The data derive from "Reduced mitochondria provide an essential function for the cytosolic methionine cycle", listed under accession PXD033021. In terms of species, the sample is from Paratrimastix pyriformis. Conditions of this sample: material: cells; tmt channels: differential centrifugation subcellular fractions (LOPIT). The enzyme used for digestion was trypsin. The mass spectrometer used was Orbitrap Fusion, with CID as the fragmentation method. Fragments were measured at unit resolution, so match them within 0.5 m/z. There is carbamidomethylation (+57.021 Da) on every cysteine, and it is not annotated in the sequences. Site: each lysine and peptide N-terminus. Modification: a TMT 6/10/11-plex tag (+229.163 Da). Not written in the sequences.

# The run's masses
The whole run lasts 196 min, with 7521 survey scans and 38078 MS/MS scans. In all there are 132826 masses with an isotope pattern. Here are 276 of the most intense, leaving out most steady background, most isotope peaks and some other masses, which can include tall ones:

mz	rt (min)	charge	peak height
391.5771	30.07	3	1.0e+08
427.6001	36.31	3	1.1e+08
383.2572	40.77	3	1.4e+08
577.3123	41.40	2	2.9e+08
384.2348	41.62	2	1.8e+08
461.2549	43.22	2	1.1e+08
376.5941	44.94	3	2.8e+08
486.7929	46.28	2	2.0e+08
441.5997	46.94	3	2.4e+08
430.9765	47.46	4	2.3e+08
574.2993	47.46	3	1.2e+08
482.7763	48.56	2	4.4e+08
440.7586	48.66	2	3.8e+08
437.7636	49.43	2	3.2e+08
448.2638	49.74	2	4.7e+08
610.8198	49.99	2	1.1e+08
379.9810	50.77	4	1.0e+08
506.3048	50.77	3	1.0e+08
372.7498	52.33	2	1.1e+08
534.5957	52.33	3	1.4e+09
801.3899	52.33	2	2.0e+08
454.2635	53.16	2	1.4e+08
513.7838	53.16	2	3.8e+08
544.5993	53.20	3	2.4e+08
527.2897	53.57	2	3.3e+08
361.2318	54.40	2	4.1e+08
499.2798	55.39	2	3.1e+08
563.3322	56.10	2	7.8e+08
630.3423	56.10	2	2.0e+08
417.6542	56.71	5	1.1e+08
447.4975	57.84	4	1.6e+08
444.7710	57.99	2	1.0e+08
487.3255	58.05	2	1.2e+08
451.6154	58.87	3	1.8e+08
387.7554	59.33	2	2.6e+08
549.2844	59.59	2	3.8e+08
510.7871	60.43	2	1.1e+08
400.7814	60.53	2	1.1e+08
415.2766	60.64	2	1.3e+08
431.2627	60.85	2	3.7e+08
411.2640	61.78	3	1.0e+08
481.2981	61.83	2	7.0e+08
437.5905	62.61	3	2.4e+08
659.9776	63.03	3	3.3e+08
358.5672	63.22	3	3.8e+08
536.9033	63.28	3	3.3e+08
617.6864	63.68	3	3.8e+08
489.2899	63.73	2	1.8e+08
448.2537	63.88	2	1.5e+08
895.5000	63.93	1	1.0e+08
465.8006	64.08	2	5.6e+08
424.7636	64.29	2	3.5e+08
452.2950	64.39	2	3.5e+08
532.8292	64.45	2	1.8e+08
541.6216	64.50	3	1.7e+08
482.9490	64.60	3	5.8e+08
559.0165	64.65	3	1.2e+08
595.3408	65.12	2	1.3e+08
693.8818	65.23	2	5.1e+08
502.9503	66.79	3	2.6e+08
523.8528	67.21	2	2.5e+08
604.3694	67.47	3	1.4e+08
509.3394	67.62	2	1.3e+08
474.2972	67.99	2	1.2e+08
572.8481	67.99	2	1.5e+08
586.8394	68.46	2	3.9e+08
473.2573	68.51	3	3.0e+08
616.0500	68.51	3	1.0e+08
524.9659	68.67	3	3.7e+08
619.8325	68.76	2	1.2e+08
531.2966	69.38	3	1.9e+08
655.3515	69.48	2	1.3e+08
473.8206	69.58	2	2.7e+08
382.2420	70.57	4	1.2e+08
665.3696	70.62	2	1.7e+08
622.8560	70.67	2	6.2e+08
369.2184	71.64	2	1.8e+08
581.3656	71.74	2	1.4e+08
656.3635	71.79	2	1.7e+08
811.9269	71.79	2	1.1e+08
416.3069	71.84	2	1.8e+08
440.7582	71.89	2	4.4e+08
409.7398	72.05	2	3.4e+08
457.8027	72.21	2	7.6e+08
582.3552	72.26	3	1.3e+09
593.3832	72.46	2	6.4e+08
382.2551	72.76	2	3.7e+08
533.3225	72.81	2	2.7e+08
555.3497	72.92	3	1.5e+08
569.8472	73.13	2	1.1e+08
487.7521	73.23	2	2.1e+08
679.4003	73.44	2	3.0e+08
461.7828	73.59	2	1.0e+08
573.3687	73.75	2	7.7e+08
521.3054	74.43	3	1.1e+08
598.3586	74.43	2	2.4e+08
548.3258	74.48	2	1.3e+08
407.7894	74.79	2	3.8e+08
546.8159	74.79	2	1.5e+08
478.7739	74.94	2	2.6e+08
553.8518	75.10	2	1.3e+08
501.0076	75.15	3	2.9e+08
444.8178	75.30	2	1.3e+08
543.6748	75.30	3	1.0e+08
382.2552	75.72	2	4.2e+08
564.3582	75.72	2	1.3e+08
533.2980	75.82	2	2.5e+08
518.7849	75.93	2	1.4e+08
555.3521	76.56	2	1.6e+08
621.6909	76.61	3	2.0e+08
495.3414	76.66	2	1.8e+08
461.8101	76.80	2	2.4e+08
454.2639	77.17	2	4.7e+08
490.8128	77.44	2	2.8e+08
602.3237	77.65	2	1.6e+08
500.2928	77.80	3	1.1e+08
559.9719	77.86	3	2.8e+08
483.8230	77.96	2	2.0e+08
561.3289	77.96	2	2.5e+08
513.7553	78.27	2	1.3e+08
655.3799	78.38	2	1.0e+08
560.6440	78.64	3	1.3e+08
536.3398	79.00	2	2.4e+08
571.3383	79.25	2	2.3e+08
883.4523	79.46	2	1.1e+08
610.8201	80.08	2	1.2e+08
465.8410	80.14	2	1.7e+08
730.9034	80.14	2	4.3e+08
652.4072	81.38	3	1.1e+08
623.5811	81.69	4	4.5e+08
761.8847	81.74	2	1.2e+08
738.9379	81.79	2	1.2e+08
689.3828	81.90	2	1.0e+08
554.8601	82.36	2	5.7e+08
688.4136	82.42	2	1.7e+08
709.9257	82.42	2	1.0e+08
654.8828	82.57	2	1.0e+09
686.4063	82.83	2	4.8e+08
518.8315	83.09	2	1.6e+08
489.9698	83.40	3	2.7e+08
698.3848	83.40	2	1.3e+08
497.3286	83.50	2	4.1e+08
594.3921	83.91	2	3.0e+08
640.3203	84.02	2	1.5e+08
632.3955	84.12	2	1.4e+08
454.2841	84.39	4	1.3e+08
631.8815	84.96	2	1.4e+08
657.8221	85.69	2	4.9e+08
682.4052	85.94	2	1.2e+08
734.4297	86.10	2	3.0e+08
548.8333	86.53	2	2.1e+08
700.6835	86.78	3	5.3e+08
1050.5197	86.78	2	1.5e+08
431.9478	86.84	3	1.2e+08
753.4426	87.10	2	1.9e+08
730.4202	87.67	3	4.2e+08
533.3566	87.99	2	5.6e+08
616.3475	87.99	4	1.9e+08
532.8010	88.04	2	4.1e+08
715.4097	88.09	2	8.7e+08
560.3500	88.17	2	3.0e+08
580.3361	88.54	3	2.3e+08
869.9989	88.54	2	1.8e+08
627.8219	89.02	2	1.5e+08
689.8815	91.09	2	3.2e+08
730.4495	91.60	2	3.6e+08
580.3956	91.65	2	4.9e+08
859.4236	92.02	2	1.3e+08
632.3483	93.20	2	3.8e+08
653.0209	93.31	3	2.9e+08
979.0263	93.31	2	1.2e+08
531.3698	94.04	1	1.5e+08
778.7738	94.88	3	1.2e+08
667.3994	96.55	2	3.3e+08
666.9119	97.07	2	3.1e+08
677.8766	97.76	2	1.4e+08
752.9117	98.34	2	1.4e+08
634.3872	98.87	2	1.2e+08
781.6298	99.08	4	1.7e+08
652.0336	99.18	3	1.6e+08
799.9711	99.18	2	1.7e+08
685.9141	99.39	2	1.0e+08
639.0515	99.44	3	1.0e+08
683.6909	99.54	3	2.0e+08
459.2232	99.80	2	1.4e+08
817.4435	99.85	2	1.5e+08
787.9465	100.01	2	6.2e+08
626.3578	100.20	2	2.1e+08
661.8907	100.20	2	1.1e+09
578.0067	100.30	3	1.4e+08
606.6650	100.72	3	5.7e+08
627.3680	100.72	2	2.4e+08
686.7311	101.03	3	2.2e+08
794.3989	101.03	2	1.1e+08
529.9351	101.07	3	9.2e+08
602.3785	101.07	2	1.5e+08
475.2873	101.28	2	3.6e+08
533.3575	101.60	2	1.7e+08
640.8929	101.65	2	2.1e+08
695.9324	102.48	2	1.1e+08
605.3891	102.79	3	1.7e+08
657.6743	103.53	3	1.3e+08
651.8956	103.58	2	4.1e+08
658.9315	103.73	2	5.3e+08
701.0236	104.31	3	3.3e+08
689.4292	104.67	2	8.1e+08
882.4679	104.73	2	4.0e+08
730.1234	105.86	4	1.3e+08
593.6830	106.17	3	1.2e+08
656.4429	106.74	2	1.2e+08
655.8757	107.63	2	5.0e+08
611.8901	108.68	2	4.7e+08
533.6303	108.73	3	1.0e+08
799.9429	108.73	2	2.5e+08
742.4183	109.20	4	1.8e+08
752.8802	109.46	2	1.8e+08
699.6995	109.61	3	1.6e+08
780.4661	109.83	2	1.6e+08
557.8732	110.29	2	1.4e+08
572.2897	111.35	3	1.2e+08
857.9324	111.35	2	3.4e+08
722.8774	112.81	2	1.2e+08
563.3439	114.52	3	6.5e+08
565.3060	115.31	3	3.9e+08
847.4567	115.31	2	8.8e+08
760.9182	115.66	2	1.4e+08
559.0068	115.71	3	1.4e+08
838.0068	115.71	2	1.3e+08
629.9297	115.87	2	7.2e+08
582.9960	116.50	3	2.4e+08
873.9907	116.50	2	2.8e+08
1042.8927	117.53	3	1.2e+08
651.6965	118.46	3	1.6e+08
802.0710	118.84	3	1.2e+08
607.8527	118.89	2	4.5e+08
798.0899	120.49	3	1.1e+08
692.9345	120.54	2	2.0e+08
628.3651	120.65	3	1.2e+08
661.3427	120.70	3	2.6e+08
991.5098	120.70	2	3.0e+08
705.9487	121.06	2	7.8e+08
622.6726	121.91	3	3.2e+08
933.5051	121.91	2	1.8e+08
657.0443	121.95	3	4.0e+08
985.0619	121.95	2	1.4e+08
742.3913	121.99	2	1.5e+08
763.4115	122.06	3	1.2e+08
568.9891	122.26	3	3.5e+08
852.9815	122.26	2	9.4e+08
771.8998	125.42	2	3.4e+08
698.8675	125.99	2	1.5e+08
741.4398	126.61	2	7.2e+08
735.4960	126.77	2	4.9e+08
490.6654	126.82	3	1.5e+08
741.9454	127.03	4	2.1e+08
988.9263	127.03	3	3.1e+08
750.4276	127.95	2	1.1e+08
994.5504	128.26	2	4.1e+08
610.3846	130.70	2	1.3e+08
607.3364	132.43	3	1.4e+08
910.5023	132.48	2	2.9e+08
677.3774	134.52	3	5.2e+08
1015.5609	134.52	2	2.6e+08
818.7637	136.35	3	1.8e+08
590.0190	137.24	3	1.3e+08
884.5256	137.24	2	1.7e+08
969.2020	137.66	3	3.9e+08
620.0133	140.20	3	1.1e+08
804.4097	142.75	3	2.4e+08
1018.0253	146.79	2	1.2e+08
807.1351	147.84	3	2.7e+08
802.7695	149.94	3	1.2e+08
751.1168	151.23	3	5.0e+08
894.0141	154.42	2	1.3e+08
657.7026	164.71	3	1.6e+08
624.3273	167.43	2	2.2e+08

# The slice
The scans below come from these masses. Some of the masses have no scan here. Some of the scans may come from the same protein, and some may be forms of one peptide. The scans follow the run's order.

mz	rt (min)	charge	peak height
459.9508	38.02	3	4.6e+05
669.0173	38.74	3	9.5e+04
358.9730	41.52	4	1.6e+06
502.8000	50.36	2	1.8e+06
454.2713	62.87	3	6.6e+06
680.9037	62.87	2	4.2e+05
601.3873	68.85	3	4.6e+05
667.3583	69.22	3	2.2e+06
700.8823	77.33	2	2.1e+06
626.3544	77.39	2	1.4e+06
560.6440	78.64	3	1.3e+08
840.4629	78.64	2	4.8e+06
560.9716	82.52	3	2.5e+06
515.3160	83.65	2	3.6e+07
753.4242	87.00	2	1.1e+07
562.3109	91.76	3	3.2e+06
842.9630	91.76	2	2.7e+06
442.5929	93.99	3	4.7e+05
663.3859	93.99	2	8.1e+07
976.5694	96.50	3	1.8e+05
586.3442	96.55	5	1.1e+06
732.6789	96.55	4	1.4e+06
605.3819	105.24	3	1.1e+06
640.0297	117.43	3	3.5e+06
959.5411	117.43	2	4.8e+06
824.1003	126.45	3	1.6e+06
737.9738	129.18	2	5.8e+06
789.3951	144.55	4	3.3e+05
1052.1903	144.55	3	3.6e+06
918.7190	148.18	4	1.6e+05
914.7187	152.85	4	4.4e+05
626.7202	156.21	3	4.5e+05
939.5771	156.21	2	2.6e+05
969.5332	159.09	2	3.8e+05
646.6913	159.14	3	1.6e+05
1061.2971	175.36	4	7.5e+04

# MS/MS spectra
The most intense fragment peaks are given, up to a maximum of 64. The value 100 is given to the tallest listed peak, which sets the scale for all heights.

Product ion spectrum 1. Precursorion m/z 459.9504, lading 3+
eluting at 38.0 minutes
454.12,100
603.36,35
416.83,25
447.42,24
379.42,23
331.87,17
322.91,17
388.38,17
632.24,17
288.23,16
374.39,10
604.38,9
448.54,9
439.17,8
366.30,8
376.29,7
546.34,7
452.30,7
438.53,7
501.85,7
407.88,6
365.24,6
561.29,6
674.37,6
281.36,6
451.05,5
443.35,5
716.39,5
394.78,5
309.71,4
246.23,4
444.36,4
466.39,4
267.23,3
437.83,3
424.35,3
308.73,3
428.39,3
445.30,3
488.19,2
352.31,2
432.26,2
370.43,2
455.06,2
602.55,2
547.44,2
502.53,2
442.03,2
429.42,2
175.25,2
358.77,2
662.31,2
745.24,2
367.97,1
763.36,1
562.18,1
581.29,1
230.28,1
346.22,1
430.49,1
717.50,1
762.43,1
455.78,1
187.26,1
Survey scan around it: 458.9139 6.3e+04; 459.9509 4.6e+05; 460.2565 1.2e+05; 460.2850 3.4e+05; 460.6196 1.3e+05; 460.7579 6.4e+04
Explained peaks: 376.29 [y1 +K]; 447.42 [y2 +A]; 546.34 [y3 +V]; 603.36 [y4 +G]; 716.39 [y5 +I]; 424.35 [b2 +HG]; 561.29 [b3 +H]; 662.31 [b4 +T]; 331.87 [b4++]; 388.38 [b5++ +I]; 416.83 [b6++ +G]; 466.39 [b7++ +V]; 501.85 [b8++ +A]; 322.91 [b4-H2O++]; 379.42 [b5-H2O++]; 454.12 [precursor-H2O+++]; 448.54 [y2 isotope]; 547.44 [y3 isotope]; 562.18 [b3 isotope]; 604.38 [y4 isotope]; 717.50 [y5 isotope]
Plausible peptides:
* HGHTIGVAK (very strong, 99%)

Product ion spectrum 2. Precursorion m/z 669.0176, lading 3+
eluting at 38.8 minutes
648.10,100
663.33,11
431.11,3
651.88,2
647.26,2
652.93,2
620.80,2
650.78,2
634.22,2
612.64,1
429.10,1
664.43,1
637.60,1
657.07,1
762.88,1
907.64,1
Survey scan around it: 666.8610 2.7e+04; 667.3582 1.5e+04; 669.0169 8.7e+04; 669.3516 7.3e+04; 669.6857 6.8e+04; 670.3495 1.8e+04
Explained peaks: no assignments
Plausible peptides: no reliable match

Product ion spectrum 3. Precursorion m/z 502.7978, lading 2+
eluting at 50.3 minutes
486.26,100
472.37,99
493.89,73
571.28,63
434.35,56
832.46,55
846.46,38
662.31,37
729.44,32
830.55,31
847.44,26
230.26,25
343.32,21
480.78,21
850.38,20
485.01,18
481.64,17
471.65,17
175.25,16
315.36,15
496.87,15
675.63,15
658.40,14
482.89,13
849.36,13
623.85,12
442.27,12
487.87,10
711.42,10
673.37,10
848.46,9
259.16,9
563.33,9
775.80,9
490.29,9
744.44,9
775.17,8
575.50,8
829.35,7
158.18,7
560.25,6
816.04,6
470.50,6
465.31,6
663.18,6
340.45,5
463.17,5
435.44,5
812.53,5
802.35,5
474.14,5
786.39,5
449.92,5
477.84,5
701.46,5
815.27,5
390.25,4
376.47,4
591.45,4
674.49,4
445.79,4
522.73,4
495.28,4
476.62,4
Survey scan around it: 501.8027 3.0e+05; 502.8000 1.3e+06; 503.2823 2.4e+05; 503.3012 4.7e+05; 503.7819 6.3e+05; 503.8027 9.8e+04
Explained peaks: 175.25 [y1 +R]; 434.35 [y4 +SAT]; 563.33 [y5 +E]; 662.31 [y6 +V]; 343.32 [b1 +I]; 442.27 [b2 +V]; 571.28 [b3 +E]; 658.40 [b4 +S]; 729.44 [b5 +A]; 830.55 [b6 +T]; 158.18 [y1-NH3]; 259.16 [y2-NH3]; 711.42 [b5-H2O]; 812.53 [b6-H2O]; 315.36 [a1]; 701.46 [a5]; 493.89 [precursor-H2O++]; 435.44 [y4 isotope]; 663.18 [y6 isotope]
Plausible peptides:
* IVESATR (strong, 90%)

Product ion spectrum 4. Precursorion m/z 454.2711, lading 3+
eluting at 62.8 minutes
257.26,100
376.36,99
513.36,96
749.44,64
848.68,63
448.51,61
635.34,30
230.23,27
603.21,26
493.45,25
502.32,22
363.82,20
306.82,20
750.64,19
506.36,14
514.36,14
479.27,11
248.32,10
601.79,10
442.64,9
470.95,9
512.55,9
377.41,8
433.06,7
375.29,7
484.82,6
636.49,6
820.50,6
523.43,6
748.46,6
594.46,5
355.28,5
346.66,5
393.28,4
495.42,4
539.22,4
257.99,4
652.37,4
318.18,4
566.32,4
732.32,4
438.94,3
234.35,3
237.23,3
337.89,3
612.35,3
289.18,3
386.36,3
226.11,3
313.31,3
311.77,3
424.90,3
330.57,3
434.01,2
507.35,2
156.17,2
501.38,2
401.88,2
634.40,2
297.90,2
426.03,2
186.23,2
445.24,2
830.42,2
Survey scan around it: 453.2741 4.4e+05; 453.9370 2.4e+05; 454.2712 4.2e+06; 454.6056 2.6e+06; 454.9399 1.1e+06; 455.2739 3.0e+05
Explained peaks: 376.36 [y1 +K]; 513.36 [y2 +H]; 257.26 [y2++]; 612.35 [y3 +V]; 306.82 [y3++]; 363.82 [y4++ +N]; 393.28 [b1 +Y]; 506.36 [b2 +L]; 635.34 [b3 +E]; 749.44 [b4 +N]; 375.29 [b4++]; 848.68 [b5 +V]; 424.90 [b5++]; 493.45 [b6++ +H]; 594.46 [y3-H2O]; 830.42 [b5-H2O]; 448.51 [precursor-H2O+++]; 377.41 [y1 isotope]; 507.35 [b2 isotope]; 514.36 [y2 isotope]; 636.49 [b3 isotope]; 750.64 [b4 isotope]
Plausible peptides:
* YLENVHK (very strong, 99%)

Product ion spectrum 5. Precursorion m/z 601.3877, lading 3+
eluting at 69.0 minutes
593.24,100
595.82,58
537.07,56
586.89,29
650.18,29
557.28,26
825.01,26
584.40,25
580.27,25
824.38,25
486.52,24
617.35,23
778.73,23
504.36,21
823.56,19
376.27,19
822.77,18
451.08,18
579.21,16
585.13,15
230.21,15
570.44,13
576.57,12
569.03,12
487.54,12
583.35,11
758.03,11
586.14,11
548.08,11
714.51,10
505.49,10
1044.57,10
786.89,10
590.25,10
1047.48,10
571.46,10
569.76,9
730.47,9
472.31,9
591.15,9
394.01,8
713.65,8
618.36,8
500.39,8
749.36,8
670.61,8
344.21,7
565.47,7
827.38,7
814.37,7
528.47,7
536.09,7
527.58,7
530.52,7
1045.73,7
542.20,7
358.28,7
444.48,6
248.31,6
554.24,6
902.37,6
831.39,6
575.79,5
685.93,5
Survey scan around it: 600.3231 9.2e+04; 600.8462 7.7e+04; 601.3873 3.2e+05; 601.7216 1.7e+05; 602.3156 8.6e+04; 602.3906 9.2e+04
Explained peaks: 376.27 [y1 +K]; 504.36 [y2 +Q]; 617.35 [y3 +L]; 730.47 [y4 +L]; 831.39 [y5 +T]; 394.01 [b3++ +KQA]; 486.52 [b5++ +NA]; 537.07 [b6++ +T]; 593.24 [b7++ +L]; 650.18 [b8++ +L]; 584.40 [b7-H2O++]; 595.82 [precursor-H2O+++]; 618.36 [y3 isotope]
Plausible peptides:
* KQANATLLQK (very strong, 99%)

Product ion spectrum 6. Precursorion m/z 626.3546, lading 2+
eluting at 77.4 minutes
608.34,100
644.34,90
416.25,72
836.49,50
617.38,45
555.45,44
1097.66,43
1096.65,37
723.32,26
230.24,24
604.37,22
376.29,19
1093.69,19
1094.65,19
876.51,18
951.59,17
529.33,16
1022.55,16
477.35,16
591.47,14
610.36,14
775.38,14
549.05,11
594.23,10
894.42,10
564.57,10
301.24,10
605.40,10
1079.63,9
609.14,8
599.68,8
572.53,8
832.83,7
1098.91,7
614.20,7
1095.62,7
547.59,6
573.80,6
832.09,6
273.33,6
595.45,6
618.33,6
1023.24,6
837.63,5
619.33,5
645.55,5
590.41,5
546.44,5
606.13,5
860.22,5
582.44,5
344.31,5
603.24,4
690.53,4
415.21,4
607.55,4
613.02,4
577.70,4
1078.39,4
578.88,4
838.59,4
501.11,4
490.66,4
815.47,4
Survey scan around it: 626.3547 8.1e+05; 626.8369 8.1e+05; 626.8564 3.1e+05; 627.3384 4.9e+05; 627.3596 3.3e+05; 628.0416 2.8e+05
Explained peaks: 376.29 [y1 +K]; 477.35 [y2 +T]; 608.34 [y3 +M]; 723.32 [y4 +D]; 836.49 [y5 +I]; 951.59 [y6 +D]; 301.24 [b1 +A]; 416.25 [b2 +D]; 529.33 [b3 +I]; 644.34 [b4 +D]; 775.38 [b5 +M]; 876.51 [b6 +T]; 590.41 [y3-H2O]; 273.33 [a1]; 617.38 [precursor-H2O++]; 837.63 [y5 isotope]
Plausible peptides:
* ADIDMTK (very strong, 99%)

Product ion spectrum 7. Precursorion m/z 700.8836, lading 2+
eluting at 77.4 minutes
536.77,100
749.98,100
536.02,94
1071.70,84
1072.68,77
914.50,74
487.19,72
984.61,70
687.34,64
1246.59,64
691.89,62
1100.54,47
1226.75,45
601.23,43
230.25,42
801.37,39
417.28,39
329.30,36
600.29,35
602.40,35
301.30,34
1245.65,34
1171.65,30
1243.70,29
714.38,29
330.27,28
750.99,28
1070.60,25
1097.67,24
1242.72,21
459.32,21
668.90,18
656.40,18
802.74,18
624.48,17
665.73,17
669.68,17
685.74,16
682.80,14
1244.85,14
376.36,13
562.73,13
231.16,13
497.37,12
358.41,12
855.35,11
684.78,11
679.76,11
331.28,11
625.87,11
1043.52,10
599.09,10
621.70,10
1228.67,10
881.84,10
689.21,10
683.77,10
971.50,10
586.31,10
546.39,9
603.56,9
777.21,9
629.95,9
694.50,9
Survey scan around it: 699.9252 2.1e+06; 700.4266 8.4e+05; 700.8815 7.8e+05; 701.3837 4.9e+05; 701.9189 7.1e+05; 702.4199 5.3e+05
Explained peaks: 417.28 [y3 +IER]; 546.39 [y4 +E]; 714.38 [y6 +PA]; 801.37 [y7 +S]; 914.50 [y8 +L]; 1043.52 [y9 +E]; 1100.54 [y10 +G]; 301.30 [b1 +A]; 358.41 [b2 +G]; 487.19 [b3 +E]; 600.29 [b4 +L]; 687.34 [b5 +S]; 855.35 [b7 +PA]; 984.61 [b8 +E]; 1097.67 [b9 +I]; 1226.75 [b10 +E]; 459.32 [a3]; 691.89 [precursor-H2O++]
Plausible peptides:
* AGELSPAEIER (very strong, 99%)

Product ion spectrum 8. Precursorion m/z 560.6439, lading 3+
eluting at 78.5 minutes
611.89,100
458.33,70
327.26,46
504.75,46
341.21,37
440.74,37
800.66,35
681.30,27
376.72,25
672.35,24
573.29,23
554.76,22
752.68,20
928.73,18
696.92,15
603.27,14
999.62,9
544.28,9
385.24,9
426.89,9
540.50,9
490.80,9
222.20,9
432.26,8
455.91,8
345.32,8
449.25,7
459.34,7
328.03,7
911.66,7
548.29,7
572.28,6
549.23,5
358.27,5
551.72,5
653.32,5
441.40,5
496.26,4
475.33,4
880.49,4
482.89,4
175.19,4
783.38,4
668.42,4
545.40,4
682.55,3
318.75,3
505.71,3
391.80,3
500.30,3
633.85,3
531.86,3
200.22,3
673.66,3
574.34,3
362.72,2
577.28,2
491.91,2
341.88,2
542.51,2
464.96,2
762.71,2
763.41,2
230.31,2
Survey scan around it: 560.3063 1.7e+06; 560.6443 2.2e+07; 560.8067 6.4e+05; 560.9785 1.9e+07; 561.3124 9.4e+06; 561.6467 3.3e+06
Explained peaks: 175.19 [y1 +R]; 345.32 [y3 +GI]; 458.33 [y4 +I]; 573.29 [y5 +D]; 672.35 [y6 +V]; 800.66 [y7 +Q]; 928.73 [y8 +Q]; 464.96 [y8++]; 999.62 [y9 +A]; 500.30 [y9++]; 358.27 [b1 +Q]; 544.28 [b2 +W]; 681.30 [b3 +H]; 341.21 [b3++]; 376.72 [b4++ +A]; 880.49 [b5 +Q]; 440.74 [b5++]; 504.75 [b6++ +Q]; 611.89 [b8++ +VD]; 668.42 [b9++ +I]; 696.92 [b10++ +G]; 327.26 [y3-H2O]; 455.91 [y8-H2O++]; 603.27 [b8-NH3++ or b8-H2O++]; 459.34 [y4 isotope]; 545.40 [b2 isotope]; 574.34 [y5 isotope]
Plausible peptides:
* QWHAQQVDIGIR (very strong, 99%)

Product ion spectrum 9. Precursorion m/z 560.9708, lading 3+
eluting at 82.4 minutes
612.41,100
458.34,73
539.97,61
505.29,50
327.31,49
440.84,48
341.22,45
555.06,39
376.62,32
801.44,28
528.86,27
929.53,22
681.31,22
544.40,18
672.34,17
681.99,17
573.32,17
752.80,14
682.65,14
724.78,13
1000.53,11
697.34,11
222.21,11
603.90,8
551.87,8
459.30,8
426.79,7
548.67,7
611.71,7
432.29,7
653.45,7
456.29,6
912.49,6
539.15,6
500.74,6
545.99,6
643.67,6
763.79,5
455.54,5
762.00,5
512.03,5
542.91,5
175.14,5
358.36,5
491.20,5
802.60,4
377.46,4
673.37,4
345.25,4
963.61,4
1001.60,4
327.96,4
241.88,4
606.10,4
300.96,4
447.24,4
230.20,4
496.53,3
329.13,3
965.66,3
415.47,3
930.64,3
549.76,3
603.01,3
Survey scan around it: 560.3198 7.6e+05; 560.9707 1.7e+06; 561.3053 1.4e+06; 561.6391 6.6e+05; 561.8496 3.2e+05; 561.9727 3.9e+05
Against scan 8, this peptide measures about 0.98 Da heavier. The peaks in common include scan 8's b5++, b10++, y1, y3, y4, y5, y6 and y9++.
Explained peaks: 175.14 [y1 +R]; 345.25 [y3 +GI]; 458.34 [y4 +I]; 573.32 [y5 +D]; 672.34 [y6 +V]; 801.44 [y7 +Q[Deamidated]]; 929.53 [y8 +Q]; 1000.53 [y9 +A]; 500.74 [y9++]; 358.36 [b1 +Q]; 544.40 [b2 +W]; 681.31 [b3 +H]; 341.22 [b3++]; 376.62 [b4++ +A]; 440.84 [b5++ +Q]; 505.29 [b6++ +Q[Deamidated]]; 612.41 [b8++ +VD]; 697.34 [b10++ +IG]; 912.49 [y8-NH3]; 459.30 [y4 isotope]; 673.37 [y6 isotope]; 802.60 [y7 isotope]; 930.64 [y8 isotope]; 1001.60 [y9 isotope]
Plausible peptides:
* QWHAQQ[Deamidated]VDIGIR (strong, 95%)

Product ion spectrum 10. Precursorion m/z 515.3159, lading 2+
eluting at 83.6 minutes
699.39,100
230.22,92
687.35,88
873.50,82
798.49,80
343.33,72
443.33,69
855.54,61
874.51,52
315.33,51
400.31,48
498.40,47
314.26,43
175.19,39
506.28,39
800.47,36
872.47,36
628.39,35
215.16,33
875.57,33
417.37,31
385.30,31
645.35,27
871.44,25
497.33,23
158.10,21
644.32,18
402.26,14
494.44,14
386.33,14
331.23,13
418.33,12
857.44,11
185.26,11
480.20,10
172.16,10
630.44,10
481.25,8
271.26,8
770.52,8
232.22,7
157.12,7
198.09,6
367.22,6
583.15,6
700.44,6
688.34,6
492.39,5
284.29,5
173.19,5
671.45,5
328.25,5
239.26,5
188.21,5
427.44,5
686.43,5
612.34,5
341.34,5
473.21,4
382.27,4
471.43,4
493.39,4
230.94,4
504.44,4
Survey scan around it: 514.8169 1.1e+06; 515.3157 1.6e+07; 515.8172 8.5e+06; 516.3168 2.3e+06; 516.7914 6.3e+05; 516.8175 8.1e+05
Explained peaks: 175.19 [y1 +R]; 232.22 [y2 +G]; 331.23 [y3 +V]; 402.26 [y4 +A]; 630.44 [y6 +DL]; 687.35 [y7 +G]; 343.33 [b1 +I]; 400.31 [b2 +G]; 628.39 [b4 +DL]; 699.39 [b5 +A]; 798.49 [b6 +V]; 855.54 [b7 +G]; 157.12 [y1-H2O]; 158.10 [y1-NH3]; 612.34 [y6-H2O]; 382.27 [b2-H2O]; 497.33 [b3-H2O]; 315.33 [a1]; 671.45 [a5]; 770.52 [a6]; 506.28 [precursor-H2O++]; 688.34 [y7 isotope]; 700.44 [b5 isotope]
Plausible peptides:
* IGDLAVGR (moderate, 80%)

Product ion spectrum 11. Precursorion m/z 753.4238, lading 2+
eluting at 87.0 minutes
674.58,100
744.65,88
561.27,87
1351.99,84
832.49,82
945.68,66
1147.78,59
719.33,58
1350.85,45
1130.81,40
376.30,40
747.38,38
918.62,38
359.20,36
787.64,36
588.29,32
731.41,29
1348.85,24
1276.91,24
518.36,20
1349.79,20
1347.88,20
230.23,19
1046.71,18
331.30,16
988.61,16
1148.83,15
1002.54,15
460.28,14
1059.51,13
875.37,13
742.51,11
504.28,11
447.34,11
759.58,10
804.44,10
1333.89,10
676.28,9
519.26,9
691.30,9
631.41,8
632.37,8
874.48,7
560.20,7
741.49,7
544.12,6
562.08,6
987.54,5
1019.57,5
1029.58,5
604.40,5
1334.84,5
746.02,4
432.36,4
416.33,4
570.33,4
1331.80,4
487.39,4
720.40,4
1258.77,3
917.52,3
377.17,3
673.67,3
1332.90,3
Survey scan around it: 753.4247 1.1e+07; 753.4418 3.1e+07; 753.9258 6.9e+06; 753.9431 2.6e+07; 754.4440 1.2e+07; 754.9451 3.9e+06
Explained peaks: 376.30 [y1 +K]; 447.34 [y2 +A]; 518.36 [y3 +A]; 631.41 [y4 +L]; 759.58 [y5 +Q]; 874.48 [y6 +D]; 987.54 [y7 +I]; 1147.78 [y8 +C]; 359.20 [b1 +E]; 519.26 [b2 +C]; 632.37 [b3 +I]; 747.38 [b4 +D]; 875.37 [b5 +Q]; 988.61 [b6 +L]; 1059.51 [b7 +A]; 741.49 [y5-H2O]; 742.51 [y5-NH3]; 331.30 [a1]; 604.40 [a3]; 744.65 [precursor-H2O++]; 377.17 [y1 isotope]; 1148.83 [y8 isotope]
Plausible peptides:
* ECIDQLAAK (very strong, 99%)

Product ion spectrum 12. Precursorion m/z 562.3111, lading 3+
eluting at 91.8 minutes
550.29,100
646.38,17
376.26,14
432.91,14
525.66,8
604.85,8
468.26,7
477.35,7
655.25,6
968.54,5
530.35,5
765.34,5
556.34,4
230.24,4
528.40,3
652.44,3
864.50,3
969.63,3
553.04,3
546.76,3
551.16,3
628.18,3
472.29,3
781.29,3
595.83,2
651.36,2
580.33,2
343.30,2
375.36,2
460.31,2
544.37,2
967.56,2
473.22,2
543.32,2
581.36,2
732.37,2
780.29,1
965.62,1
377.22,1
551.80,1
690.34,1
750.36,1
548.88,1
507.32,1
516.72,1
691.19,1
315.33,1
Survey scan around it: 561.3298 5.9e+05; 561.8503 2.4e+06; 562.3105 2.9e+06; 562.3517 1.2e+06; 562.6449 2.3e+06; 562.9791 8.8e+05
Explained peaks: 376.26 [y1 +K]; 477.35 [y2 +T]; 765.34 [b5]; 864.50 [b6 +V]; 432.91 [b6++]; 468.26 [b7++ +A]; 604.85 [b10++ +DAS]; 655.25 [b11++ +T]; 595.83 [b10-H2O++]; 646.38 [b11-H2O++]; 525.66 [b8++ or y8-H2O++]; 377.22 [y1 isotope]
Plausible peptides:
* TATDFVADASTK (strong, 85%)

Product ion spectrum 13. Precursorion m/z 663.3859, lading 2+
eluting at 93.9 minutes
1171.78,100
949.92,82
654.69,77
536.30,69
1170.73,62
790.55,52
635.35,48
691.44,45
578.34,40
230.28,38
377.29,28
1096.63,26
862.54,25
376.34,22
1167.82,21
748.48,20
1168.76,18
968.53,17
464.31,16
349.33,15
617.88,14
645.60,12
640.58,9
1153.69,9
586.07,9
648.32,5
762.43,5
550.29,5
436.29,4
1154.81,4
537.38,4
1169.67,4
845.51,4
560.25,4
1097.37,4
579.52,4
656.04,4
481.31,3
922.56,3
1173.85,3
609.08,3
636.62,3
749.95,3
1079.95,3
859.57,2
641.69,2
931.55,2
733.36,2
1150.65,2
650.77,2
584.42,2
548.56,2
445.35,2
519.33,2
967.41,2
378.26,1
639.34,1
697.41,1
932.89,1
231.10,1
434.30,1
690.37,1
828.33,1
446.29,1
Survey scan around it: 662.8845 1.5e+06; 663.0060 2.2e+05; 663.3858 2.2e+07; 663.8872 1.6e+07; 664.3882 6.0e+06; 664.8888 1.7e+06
Explained peaks: 376.34 [y1 +K]; 536.30 [y2 +C]; 635.35 [y3 +V]; 748.48 [y4 +L]; 862.54 [y5 +N]; 377.29 [b1 +F]; 464.31 [b2 +S]; 578.34 [b3 +N]; 691.44 [b4 +L]; 790.55 [b5 +V]; 845.51 [y5-NH3]; 931.55 [y6-H2O]; 560.25 [b3-H2O]; 349.33 [a1]; 436.29 [a2]; 550.29 [a3]; 762.43 [a5]; 922.56 [a6]; 654.69 [precursor-H2O++]; 378.26 [b1 isotope]; 537.38 [y2 isotope]; 579.52 [b3 isotope]
Plausible peptides:
* FSNLVCK (very strong, 99%)

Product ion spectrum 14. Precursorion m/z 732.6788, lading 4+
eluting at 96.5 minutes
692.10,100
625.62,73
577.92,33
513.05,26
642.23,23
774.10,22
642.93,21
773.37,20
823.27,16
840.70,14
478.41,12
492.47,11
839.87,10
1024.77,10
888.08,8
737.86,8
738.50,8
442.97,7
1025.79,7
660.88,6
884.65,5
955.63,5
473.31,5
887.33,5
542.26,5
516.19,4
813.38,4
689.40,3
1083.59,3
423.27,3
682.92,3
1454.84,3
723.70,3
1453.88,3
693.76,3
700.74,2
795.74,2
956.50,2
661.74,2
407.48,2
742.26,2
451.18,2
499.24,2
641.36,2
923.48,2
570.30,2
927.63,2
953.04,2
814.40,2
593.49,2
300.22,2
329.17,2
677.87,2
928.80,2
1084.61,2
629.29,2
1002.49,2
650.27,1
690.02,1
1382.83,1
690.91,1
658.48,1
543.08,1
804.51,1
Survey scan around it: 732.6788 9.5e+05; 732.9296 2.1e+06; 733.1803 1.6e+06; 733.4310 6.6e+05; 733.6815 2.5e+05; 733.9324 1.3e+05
Explained peaks: 473.31 [y2 +PK]; 1024.77 [y5 +PPK]; 513.05 [y5++]; 625.62 [y8++ +PGA]; 689.40 [y10++ +GA]; 773.37 [y12++ +AP]; 516.19 [y12+++]; 823.27 [y13++ +V]; 813.38 [b6]; 884.65 [b7 +A]; 955.63 [b8 +A]; 478.41 [b8++]; 1083.59 [b9 +Q]; 577.92 [b10++ +A]; 1382.83 [b12 +EV]; 692.10 [b12++]; 1453.88 [b13 +A]; 839.87 [b16++ +PGA]; 682.92 [b12-H2O++]; 814.40 [b6 isotope]; 956.50 [b8 isotope]; 1025.79 [y5 isotope]; 1084.61 [b9 isotope]; 1454.84 [b13 isotope]
Plausible peptides:
* AQAELAAAQAEVAPGAPGAPPKPK (very strong, 99%)

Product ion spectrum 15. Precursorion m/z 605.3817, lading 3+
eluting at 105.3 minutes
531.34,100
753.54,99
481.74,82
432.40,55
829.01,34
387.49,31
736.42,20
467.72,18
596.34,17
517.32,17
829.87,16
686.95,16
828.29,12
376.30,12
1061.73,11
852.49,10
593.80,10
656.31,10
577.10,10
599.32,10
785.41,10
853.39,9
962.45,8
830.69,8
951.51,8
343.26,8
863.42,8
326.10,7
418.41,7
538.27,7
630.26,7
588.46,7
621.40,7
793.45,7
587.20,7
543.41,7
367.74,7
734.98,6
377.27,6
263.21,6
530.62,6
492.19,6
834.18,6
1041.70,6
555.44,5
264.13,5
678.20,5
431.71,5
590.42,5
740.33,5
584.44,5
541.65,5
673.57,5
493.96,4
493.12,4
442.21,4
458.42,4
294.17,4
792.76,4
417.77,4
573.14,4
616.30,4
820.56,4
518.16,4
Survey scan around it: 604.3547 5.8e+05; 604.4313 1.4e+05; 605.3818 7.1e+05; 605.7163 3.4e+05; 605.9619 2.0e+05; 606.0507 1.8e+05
Explained peaks: 343.26 [y3 +PAR]; 442.21 [y4 +V]; 555.44 [y5 +L]; 656.31 [y6 +T]; 753.54 [y7 +P]; 852.49 [y8 +V]; 951.51 [y9 +V]; 863.42 [b3 +KFE]; 432.40 [b3++]; 962.45 [b4 +V]; 481.74 [b4++]; 1061.73 [b5 +V]; 531.34 [b5++]; 686.95 [b8++ +PTL]; 785.41 [b10++ +VP]; 820.56 [b11++ +A]; 326.10 [y3-NH3]; 538.27 [y5-NH3]; 467.72 [y9-NH3++ or y9-H2O++]; 736.42 [b9++ or y7-NH3]; 599.32 [precursor-H2O+++]
Plausible peptides:
* KFEVVPTLVPAR (very strong, 99%)

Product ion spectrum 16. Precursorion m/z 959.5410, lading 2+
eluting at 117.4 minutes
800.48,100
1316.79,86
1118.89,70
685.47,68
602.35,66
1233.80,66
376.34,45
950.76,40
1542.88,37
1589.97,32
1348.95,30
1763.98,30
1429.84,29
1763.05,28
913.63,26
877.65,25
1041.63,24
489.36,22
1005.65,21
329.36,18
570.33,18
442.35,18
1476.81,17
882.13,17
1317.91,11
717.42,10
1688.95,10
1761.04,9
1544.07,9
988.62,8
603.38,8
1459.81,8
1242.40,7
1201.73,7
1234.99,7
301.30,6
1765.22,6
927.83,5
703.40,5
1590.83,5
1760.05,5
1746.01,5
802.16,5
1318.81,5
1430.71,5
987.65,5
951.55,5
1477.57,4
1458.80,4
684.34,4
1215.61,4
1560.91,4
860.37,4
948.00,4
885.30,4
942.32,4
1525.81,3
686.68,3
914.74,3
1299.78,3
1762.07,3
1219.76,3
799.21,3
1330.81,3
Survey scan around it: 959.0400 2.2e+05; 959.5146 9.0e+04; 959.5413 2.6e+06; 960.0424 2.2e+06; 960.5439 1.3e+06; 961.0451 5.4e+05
Explained peaks: 376.34 [y1 +K]; 489.36 [y2 +I]; 602.35 [y3 +I]; 717.42 [y4 +D]; 877.65 [y5 +C]; 1005.65 [y6 +Q]; 1118.89 [y7 +I]; 1233.80 [y8 +D]; 1348.95 [y9 +D]; 1476.81 [y10 +Q]; 1589.97 [y11 +L]; 329.36 [b1 +V]; 442.35 [b2 +L]; 570.33 [b3 +Q]; 685.47 [b4 +D]; 800.48 [b5 +D]; 913.63 [b6 +I]; 1041.63 [b7 +Q]; 1201.73 [b8 +C]; 1316.79 [b9 +D]; 1429.84 [b10 +I]; 1542.88 [b11 +I]; 987.65 [y6-H2O]; 988.62 [y6-NH3]; 1330.81 [y9-H2O]; 1458.80 [y10-H2O]; 1459.81 [y10-NH3]; 1299.78 [b9-NH3]; 1525.81 [b11-NH3]; 301.30 [a1]; 950.76 [precursor-H2O++]; 603.38 [y3 isotope]; 914.74 [b6 isotope]; 1234.99 [y8 isotope]; 1317.91 [b9 isotope]; 1430.71 [b10 isotope]; 1544.07 [b11 isotope]; 1590.83 [y11 isotope]
Plausible peptides:
* VLQDDIQCDIIK (very strong, 99%)

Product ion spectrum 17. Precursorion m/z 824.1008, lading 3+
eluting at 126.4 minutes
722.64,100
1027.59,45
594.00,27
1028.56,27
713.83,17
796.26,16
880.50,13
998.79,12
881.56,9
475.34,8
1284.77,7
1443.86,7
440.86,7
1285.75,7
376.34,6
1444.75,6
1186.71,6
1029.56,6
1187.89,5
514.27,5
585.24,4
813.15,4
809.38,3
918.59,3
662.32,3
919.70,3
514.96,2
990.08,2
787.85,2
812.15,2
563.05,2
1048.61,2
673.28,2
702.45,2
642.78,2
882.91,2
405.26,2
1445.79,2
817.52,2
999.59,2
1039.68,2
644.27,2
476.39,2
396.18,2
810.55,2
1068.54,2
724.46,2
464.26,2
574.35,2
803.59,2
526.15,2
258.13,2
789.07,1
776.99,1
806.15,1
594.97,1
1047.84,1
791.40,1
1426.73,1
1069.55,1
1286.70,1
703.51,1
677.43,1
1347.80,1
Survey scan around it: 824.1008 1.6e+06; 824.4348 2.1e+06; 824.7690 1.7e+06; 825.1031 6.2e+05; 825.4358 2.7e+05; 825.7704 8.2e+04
Explained peaks: 376.34 [y1 +K]; 475.34 [y2 +V]; 918.59 [y6]; 1186.71 [y9 +PGN]; 594.00 [y9++]; 1443.86 [y11 +PC]; 722.64 [y11++]; 796.26 [y12++ +F]; 662.32 [b4]; 809.38 [b5 +F]; 880.50 [b6 +A]; 440.86 [b6++]; 1027.59 [b7 +F]; 514.27 [b7++]; 1284.77 [b9 +PC]; 998.79 [b16++]; 713.83 [y11-NH3++ or y11-H2O++]; 476.39 [y2 isotope]; 810.55 [b5 isotope]; 881.56 [b6 isotope]; 1028.56 [b7 isotope]; 1187.89 [y9 isotope]; 1285.75 [b9 isotope]; 1444.75 [y11 isotope]
Plausible peptides:
* YAPTFAFPCPGNTDQVVK (very strong, 99%)

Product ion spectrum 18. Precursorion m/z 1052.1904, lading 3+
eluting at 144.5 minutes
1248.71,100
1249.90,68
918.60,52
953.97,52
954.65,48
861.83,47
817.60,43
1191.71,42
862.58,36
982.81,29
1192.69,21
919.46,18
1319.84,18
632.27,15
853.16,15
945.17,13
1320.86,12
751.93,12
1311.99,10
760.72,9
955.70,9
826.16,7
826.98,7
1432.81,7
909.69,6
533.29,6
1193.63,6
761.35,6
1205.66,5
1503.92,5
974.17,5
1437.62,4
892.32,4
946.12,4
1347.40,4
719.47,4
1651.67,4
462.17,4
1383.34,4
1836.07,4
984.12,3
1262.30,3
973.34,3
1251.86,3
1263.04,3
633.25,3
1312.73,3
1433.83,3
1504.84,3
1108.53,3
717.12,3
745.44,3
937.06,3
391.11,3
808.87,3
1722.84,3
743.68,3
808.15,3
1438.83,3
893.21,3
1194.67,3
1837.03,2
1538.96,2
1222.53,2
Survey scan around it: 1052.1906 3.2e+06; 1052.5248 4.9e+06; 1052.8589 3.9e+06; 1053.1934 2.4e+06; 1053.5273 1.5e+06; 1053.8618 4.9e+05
Explained peaks: 391.11 [y3 +DTR]; 462.17 [y4 +A]; 533.29 [y5 +A]; 745.44 [y7 +IV]; 1191.71 [y11]; 1248.71 [y12 +G]; 1319.84 [y13 +A]; 1432.81 [y14 +I]; 717.12 [y14++]; 1503.92 [y15 +A]; 808.87 [y16++ +L]; 892.32 [b5]; 1108.53 [b7 +TD]; 1222.53 [b8 +N]; 1437.62 [b11 +GGT]; 1538.96 [b12 +T]; 1651.67 [b13 +L]; 1722.84 [b14 +A]; 861.83 [b14++]; 1836.07 [b15 +I]; 918.60 [b15++]; 953.97 [b16++ +A]; 982.81 [b17++ +G]; 1311.99 [b23++]; 1347.40 [b24++ +A]; 853.16 [b14-H2O++]; 909.69 [b15-H2O++]; 945.17 [b16-H2O++]; 632.27 [y6 or b3]; 893.21 [b5 isotope]; 1192.69 [y11 isotope]; 1249.90 [y12 isotope]; 1320.86 [y13 isotope]; 1433.83 [y14 isotope]; 1504.84 [y15 isotope]; 1837.03 [b15 isotope]
Plausible peptides:
* EWSPYTDNGGTTLAIAGPDYAIVAADTR (very strong, 99%)

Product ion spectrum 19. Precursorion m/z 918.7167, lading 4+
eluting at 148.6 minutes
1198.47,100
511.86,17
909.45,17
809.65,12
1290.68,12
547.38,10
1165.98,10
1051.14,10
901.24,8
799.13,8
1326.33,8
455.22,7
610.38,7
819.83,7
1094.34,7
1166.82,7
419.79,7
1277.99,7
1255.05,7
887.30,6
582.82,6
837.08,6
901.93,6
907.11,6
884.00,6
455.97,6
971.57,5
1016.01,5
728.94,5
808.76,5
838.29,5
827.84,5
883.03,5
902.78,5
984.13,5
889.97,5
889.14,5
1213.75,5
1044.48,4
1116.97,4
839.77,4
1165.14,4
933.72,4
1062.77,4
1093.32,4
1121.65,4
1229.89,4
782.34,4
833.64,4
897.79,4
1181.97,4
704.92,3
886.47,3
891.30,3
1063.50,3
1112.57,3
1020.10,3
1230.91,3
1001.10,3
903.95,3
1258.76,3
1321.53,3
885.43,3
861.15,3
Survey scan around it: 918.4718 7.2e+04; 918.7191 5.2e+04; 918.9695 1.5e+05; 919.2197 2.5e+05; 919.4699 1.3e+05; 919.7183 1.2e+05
Explained peaks: 1044.48 [y14++]; 1198.47 [y17++ +PIP]; 799.13 [y17+++]; 610.38 [b4]; 909.45 [b7 +LDA]; 511.86 [b8++ +I]; 547.38 [b9++ +A]
Plausible peptides:
* GIPLLDAIAAIPIPHEEEM[Oxidation]HGPECCWNK (strong, 90%)

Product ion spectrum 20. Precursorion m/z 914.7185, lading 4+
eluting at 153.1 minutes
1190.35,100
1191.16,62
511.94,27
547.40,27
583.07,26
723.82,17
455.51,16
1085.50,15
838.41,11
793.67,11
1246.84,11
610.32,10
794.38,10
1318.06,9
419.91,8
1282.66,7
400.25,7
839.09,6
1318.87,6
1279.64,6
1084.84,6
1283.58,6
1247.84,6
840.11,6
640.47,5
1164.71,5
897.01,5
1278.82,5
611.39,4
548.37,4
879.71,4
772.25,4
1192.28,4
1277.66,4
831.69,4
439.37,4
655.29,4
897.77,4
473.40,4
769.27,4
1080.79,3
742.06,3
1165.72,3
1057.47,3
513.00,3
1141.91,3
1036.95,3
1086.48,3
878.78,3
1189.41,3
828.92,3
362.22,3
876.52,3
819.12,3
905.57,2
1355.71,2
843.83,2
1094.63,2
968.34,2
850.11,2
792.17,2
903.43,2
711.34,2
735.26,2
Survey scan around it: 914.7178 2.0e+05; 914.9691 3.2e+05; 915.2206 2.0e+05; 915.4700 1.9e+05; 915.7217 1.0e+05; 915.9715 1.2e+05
Against scan 19, the neutral mass is about 15.99 Da lighter. Shared peaks include scan 19's b4, b8++ and b9++. Shifted by that mass, divided by the ion's charge: scan 19's y17++ to 1190.35.
Explained peaks: 1279.64 [y8]; 723.82 [y15+++]; 1190.35 [y17++ +PI]; 1246.84 [y18++ +I]; 1318.06 [y20++ +AA]; 400.25 [b2 +GI]; 610.32 [b4 +PL]; 838.41 [b6 +LD]; 419.91 [b6++]; 455.51 [b7++ +A]; 511.94 [b8++ +I]; 547.40 [b9++ +A]; 1164.71 [b10 +A]; 583.07 [b10++]; 1277.66 [b11 +I]; 611.39 [b4 isotope]; 1165.72 [b10 isotope]
Plausible peptides:
* GIPLLDAIAAIPIPHEEEMHGPECCWNK (very strong, 99%)

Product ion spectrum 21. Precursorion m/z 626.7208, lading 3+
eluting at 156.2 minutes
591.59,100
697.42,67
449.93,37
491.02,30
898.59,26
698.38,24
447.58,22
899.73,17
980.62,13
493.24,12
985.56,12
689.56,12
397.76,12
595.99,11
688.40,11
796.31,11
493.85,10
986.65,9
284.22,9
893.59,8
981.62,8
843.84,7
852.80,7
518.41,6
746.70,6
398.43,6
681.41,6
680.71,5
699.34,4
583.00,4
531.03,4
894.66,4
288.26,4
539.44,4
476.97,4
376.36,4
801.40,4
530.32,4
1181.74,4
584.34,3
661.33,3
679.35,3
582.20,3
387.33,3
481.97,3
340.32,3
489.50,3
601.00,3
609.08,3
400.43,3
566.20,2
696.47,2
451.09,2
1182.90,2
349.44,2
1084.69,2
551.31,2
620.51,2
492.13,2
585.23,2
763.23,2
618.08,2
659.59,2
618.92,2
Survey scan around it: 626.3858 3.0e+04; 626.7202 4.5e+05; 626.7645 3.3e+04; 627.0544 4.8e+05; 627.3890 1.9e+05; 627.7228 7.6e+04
Explained peaks: 288.26 [y2 +IR]; 387.33 [y3 +V]; 518.41 [y4 +M]; 688.40 [y6 +GI]; 898.59 [y8 +PL]; 449.93 [y8++]; 985.56 [y9 +S]; 493.24 [y9++]; 1084.69 [y10 +V]; 1181.74 [y11 +P]; 591.59 [y11++]; 400.43 [b2 +AV]; 584.34 [b4 +PS]; 697.42 [b5 +L]; 397.76 [b6++ +P]; 893.59 [b7 +V]; 447.58 [b7++]; 980.62 [b8 +S]; 491.02 [b8++]; 539.44 [b9++ +P]; 595.99 [b10++ +L]; 796.31 [b14++]; 530.32 [b9-H2O++]; 698.38 [b5 isotope]; 894.66 [b7 isotope]; 899.73 [y8 isotope]; 981.62 [b8 isotope]; 986.65 [y9 isotope]; 1182.90 [y11 isotope]
Plausible peptides:
* AVPSLPVSPLGIMVIR (very strong, 99%)

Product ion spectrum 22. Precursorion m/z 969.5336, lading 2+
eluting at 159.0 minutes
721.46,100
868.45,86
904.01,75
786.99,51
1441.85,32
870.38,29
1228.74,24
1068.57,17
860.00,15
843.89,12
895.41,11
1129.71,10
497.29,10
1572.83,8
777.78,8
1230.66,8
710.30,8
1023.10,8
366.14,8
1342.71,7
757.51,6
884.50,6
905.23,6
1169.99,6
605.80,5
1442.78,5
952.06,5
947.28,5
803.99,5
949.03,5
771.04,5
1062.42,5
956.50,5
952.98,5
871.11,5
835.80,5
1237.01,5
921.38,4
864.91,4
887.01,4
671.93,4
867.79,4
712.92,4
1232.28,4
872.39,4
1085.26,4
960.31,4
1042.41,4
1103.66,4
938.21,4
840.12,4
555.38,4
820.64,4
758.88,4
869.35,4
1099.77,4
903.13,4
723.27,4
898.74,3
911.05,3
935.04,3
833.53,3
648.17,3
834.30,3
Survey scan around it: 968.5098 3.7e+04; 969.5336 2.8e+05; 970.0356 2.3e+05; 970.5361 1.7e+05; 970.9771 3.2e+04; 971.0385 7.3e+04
Explained peaks: 366.14 [y3 +YAL]; 497.29 [y4 +M]; 710.30 [y6 +NV]; 1068.57 [y10]; 757.51 [b5]; 870.38 [b6 +I]; 1129.71 [b9 +TGT]; 1228.74 [b10 +V]; 1342.71 [b11 +N]; 1441.85 [b12 +V]; 1572.83 [b13 +M]; 1442.78 [b12 isotope]
Plausible peptides:
* VVNTNITGTVNVMYAL (strong, 90%)

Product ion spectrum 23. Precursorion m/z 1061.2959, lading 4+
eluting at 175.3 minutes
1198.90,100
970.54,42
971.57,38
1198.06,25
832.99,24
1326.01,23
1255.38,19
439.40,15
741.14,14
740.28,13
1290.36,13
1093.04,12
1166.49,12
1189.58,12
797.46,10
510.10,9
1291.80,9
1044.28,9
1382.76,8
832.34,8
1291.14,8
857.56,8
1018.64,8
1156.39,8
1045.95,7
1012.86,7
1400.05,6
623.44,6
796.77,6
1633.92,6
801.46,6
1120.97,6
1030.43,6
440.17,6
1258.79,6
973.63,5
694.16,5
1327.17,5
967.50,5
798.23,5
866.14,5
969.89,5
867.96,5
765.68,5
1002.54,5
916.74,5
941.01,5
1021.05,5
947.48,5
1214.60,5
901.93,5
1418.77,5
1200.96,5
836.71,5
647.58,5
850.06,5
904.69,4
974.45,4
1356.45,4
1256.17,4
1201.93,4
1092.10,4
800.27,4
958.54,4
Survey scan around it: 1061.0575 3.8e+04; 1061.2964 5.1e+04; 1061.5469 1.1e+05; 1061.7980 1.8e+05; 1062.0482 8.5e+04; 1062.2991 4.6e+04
Explained peaks: 1044.28 [y14++]; 1093.04 [y15++ +P]; 1198.06 [y17++ +PI]; 1290.36 [y19++ +AI]; 1326.01 [y20++ +A]; 857.56 [b6]; 970.54 [b7 +I]
Plausible peptides:
* LVTAWGIPLLDAIAAIPIPHEEEM[Oxidation]HGPECCWNK (strong, 90%)

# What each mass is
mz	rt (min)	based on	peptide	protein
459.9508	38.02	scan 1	HGHTIGVAK	40S ribosomal protein S18 (A0ABQ8U6V7)
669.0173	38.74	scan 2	no label	-
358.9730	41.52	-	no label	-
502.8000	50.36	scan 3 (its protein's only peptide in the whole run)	IVESATR	Xenotropic and polytropic retrovirus receptor 1 (A0ABQ8UTS3) (rests on one peptide)
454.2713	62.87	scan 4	YLENVHK	Phosphorylase superfamily protein (A0ABQ8UQ64)
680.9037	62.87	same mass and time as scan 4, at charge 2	YLENVHK	Phosphorylase superfamily protein (A0ABQ8UQ64)
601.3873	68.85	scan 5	KQANATLLQK	Calponin-homology (CH) domain-containing protein (A0ABQ8UVR9)
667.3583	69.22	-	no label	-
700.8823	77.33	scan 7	AGELSPAEIER	40S ribosomal protein S18 (A0ABQ8U6V7)
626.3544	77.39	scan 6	ADIDMTK	40S ribosomal protein S18 (A0ABQ8U6V7)
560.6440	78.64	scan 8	QWHAQQVDIGIR	40S ribosomal protein S18 (A0ABQ8U6V7)
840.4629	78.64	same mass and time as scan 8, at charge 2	QWHAQQVDIGIR	40S ribosomal protein S18 (A0ABQ8U6V7)
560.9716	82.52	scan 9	QWHAQQ[Deamidated]VDIGIR	40S ribosomal protein S18 (A0ABQ8U6V7)
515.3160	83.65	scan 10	IGDLAVGR (uncertain)	Phosphorylase superfamily protein (A0ABQ8UQ64), if the peptide is right
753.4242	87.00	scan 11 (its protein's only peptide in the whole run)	ECIDQLAAK	adenine phosphoribosyltransferase (A0ABQ8V1S0) (rests on one peptide)
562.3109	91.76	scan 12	TATDFVADASTK	KRR1 small subunit processome component (A0ABQ8UPA3)
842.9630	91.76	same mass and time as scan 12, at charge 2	TATDFVADASTK	KRR1 small subunit processome component (A0ABQ8UPA3)
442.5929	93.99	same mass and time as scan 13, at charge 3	FSNLVCK	40S ribosomal protein S18 (A0ABQ8U6V7)
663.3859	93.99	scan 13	FSNLVCK	40S ribosomal protein S18 (A0ABQ8U6V7)
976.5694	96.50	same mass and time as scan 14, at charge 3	AQAELAAAQAEVAPGAPGAPPKPK	KRR1 small subunit processome component (A0ABQ8UPA3)
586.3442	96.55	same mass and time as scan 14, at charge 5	AQAELAAAQAEVAPGAPGAPPKPK	KRR1 small subunit processome component (A0ABQ8UPA3)
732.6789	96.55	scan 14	AQAELAAAQAEVAPGAPGAPPKPK	KRR1 small subunit processome component (A0ABQ8UPA3)
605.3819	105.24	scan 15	KFEVVPTLVPAR	Calponin-homology (CH) domain-containing protein (A0ABQ8UVR9)
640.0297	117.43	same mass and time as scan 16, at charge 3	VLQDDIQCDIIK	KRR1 small subunit processome component (A0ABQ8UPA3)
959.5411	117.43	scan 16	VLQDDIQCDIIK	KRR1 small subunit processome component (A0ABQ8UPA3)
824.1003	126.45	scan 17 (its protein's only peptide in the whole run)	YAPTFAFPCPGNTDQVVK	Vacuolar protein sorting protein vps66 (A0ABQ8UMA7) (rests on one peptide)
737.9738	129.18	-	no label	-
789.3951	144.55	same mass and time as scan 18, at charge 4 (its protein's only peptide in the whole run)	EWSPYTDNGGTTLAIAGPDYAIVAADTR	Proteasome subunit beta (A0ABQ8U765) (rests on one peptide)
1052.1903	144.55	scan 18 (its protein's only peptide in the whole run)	EWSPYTDNGGTTLAIAGPDYAIVAADTR	Proteasome subunit beta (A0ABQ8U765) (rests on one peptide)
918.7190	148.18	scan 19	GIPLLDAIAAIPIPHEEEM[Oxidation]HGPECCWNK	Phosphorylase superfamily protein (A0ABQ8UQ64)
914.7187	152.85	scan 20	GIPLLDAIAAIPIPHEEEMHGPECCWNK	Phosphorylase superfamily protein (A0ABQ8UQ64)
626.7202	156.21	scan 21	AVPSLPVSPLGIMVIR	Calponin-homology (CH) domain-containing protein (A0ABQ8UVR9)
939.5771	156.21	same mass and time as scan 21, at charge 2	AVPSLPVSPLGIMVIR	Calponin-homology (CH) domain-containing protein (A0ABQ8UVR9)
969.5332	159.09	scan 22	VVNTNITGTVNVMYAL	40S ribosomal protein S18 (A0ABQ8U6V7)
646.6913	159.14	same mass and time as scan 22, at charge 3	VVNTNITGTVNVMYAL	40S ribosomal protein S18 (A0ABQ8U6V7)
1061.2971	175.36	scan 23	LVTAWGIPLLDAIAAIPIPHEEEM[Oxidation]HGPECCWNK	Phosphorylase superfamily protein (A0ABQ8UQ64)

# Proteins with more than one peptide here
- Scans 1, 6, 7, 8, 9, 13 and 22: 6 peptides of 40S ribosomal protein S18 (PAPYR_10026, A0ABQ8U6V7). These scans cover residues 71-86, 96-102, 104-110, 112-122, 153-164 and 198-206 of its 215 residues.
- Scans 4, 19, 20 and 23: 3 peptides of Phosphorylase superfamily protein (PAPYR_2358, A0ABQ8UQ64). These scans cover residues 47-53 and 265-297 of its 299 residues. Scan 10 may belong here too.
- Scans 5, 15 and 21: 3 peptides of Calponin-homology (CH) domain-containing protein (PAPYR_215, A0ABQ8UVR9). These scans cover residues 13-24, 598-613 and 1070-1079 of its 1339 residues.
- Scans 12, 14 and 16: 3 peptides of KRR1 small subunit processome component (PAPYR_3684, A0ABQ8UPA3). These scans cover residues 134-145, 255-278 and 386-397 of its 406 residues.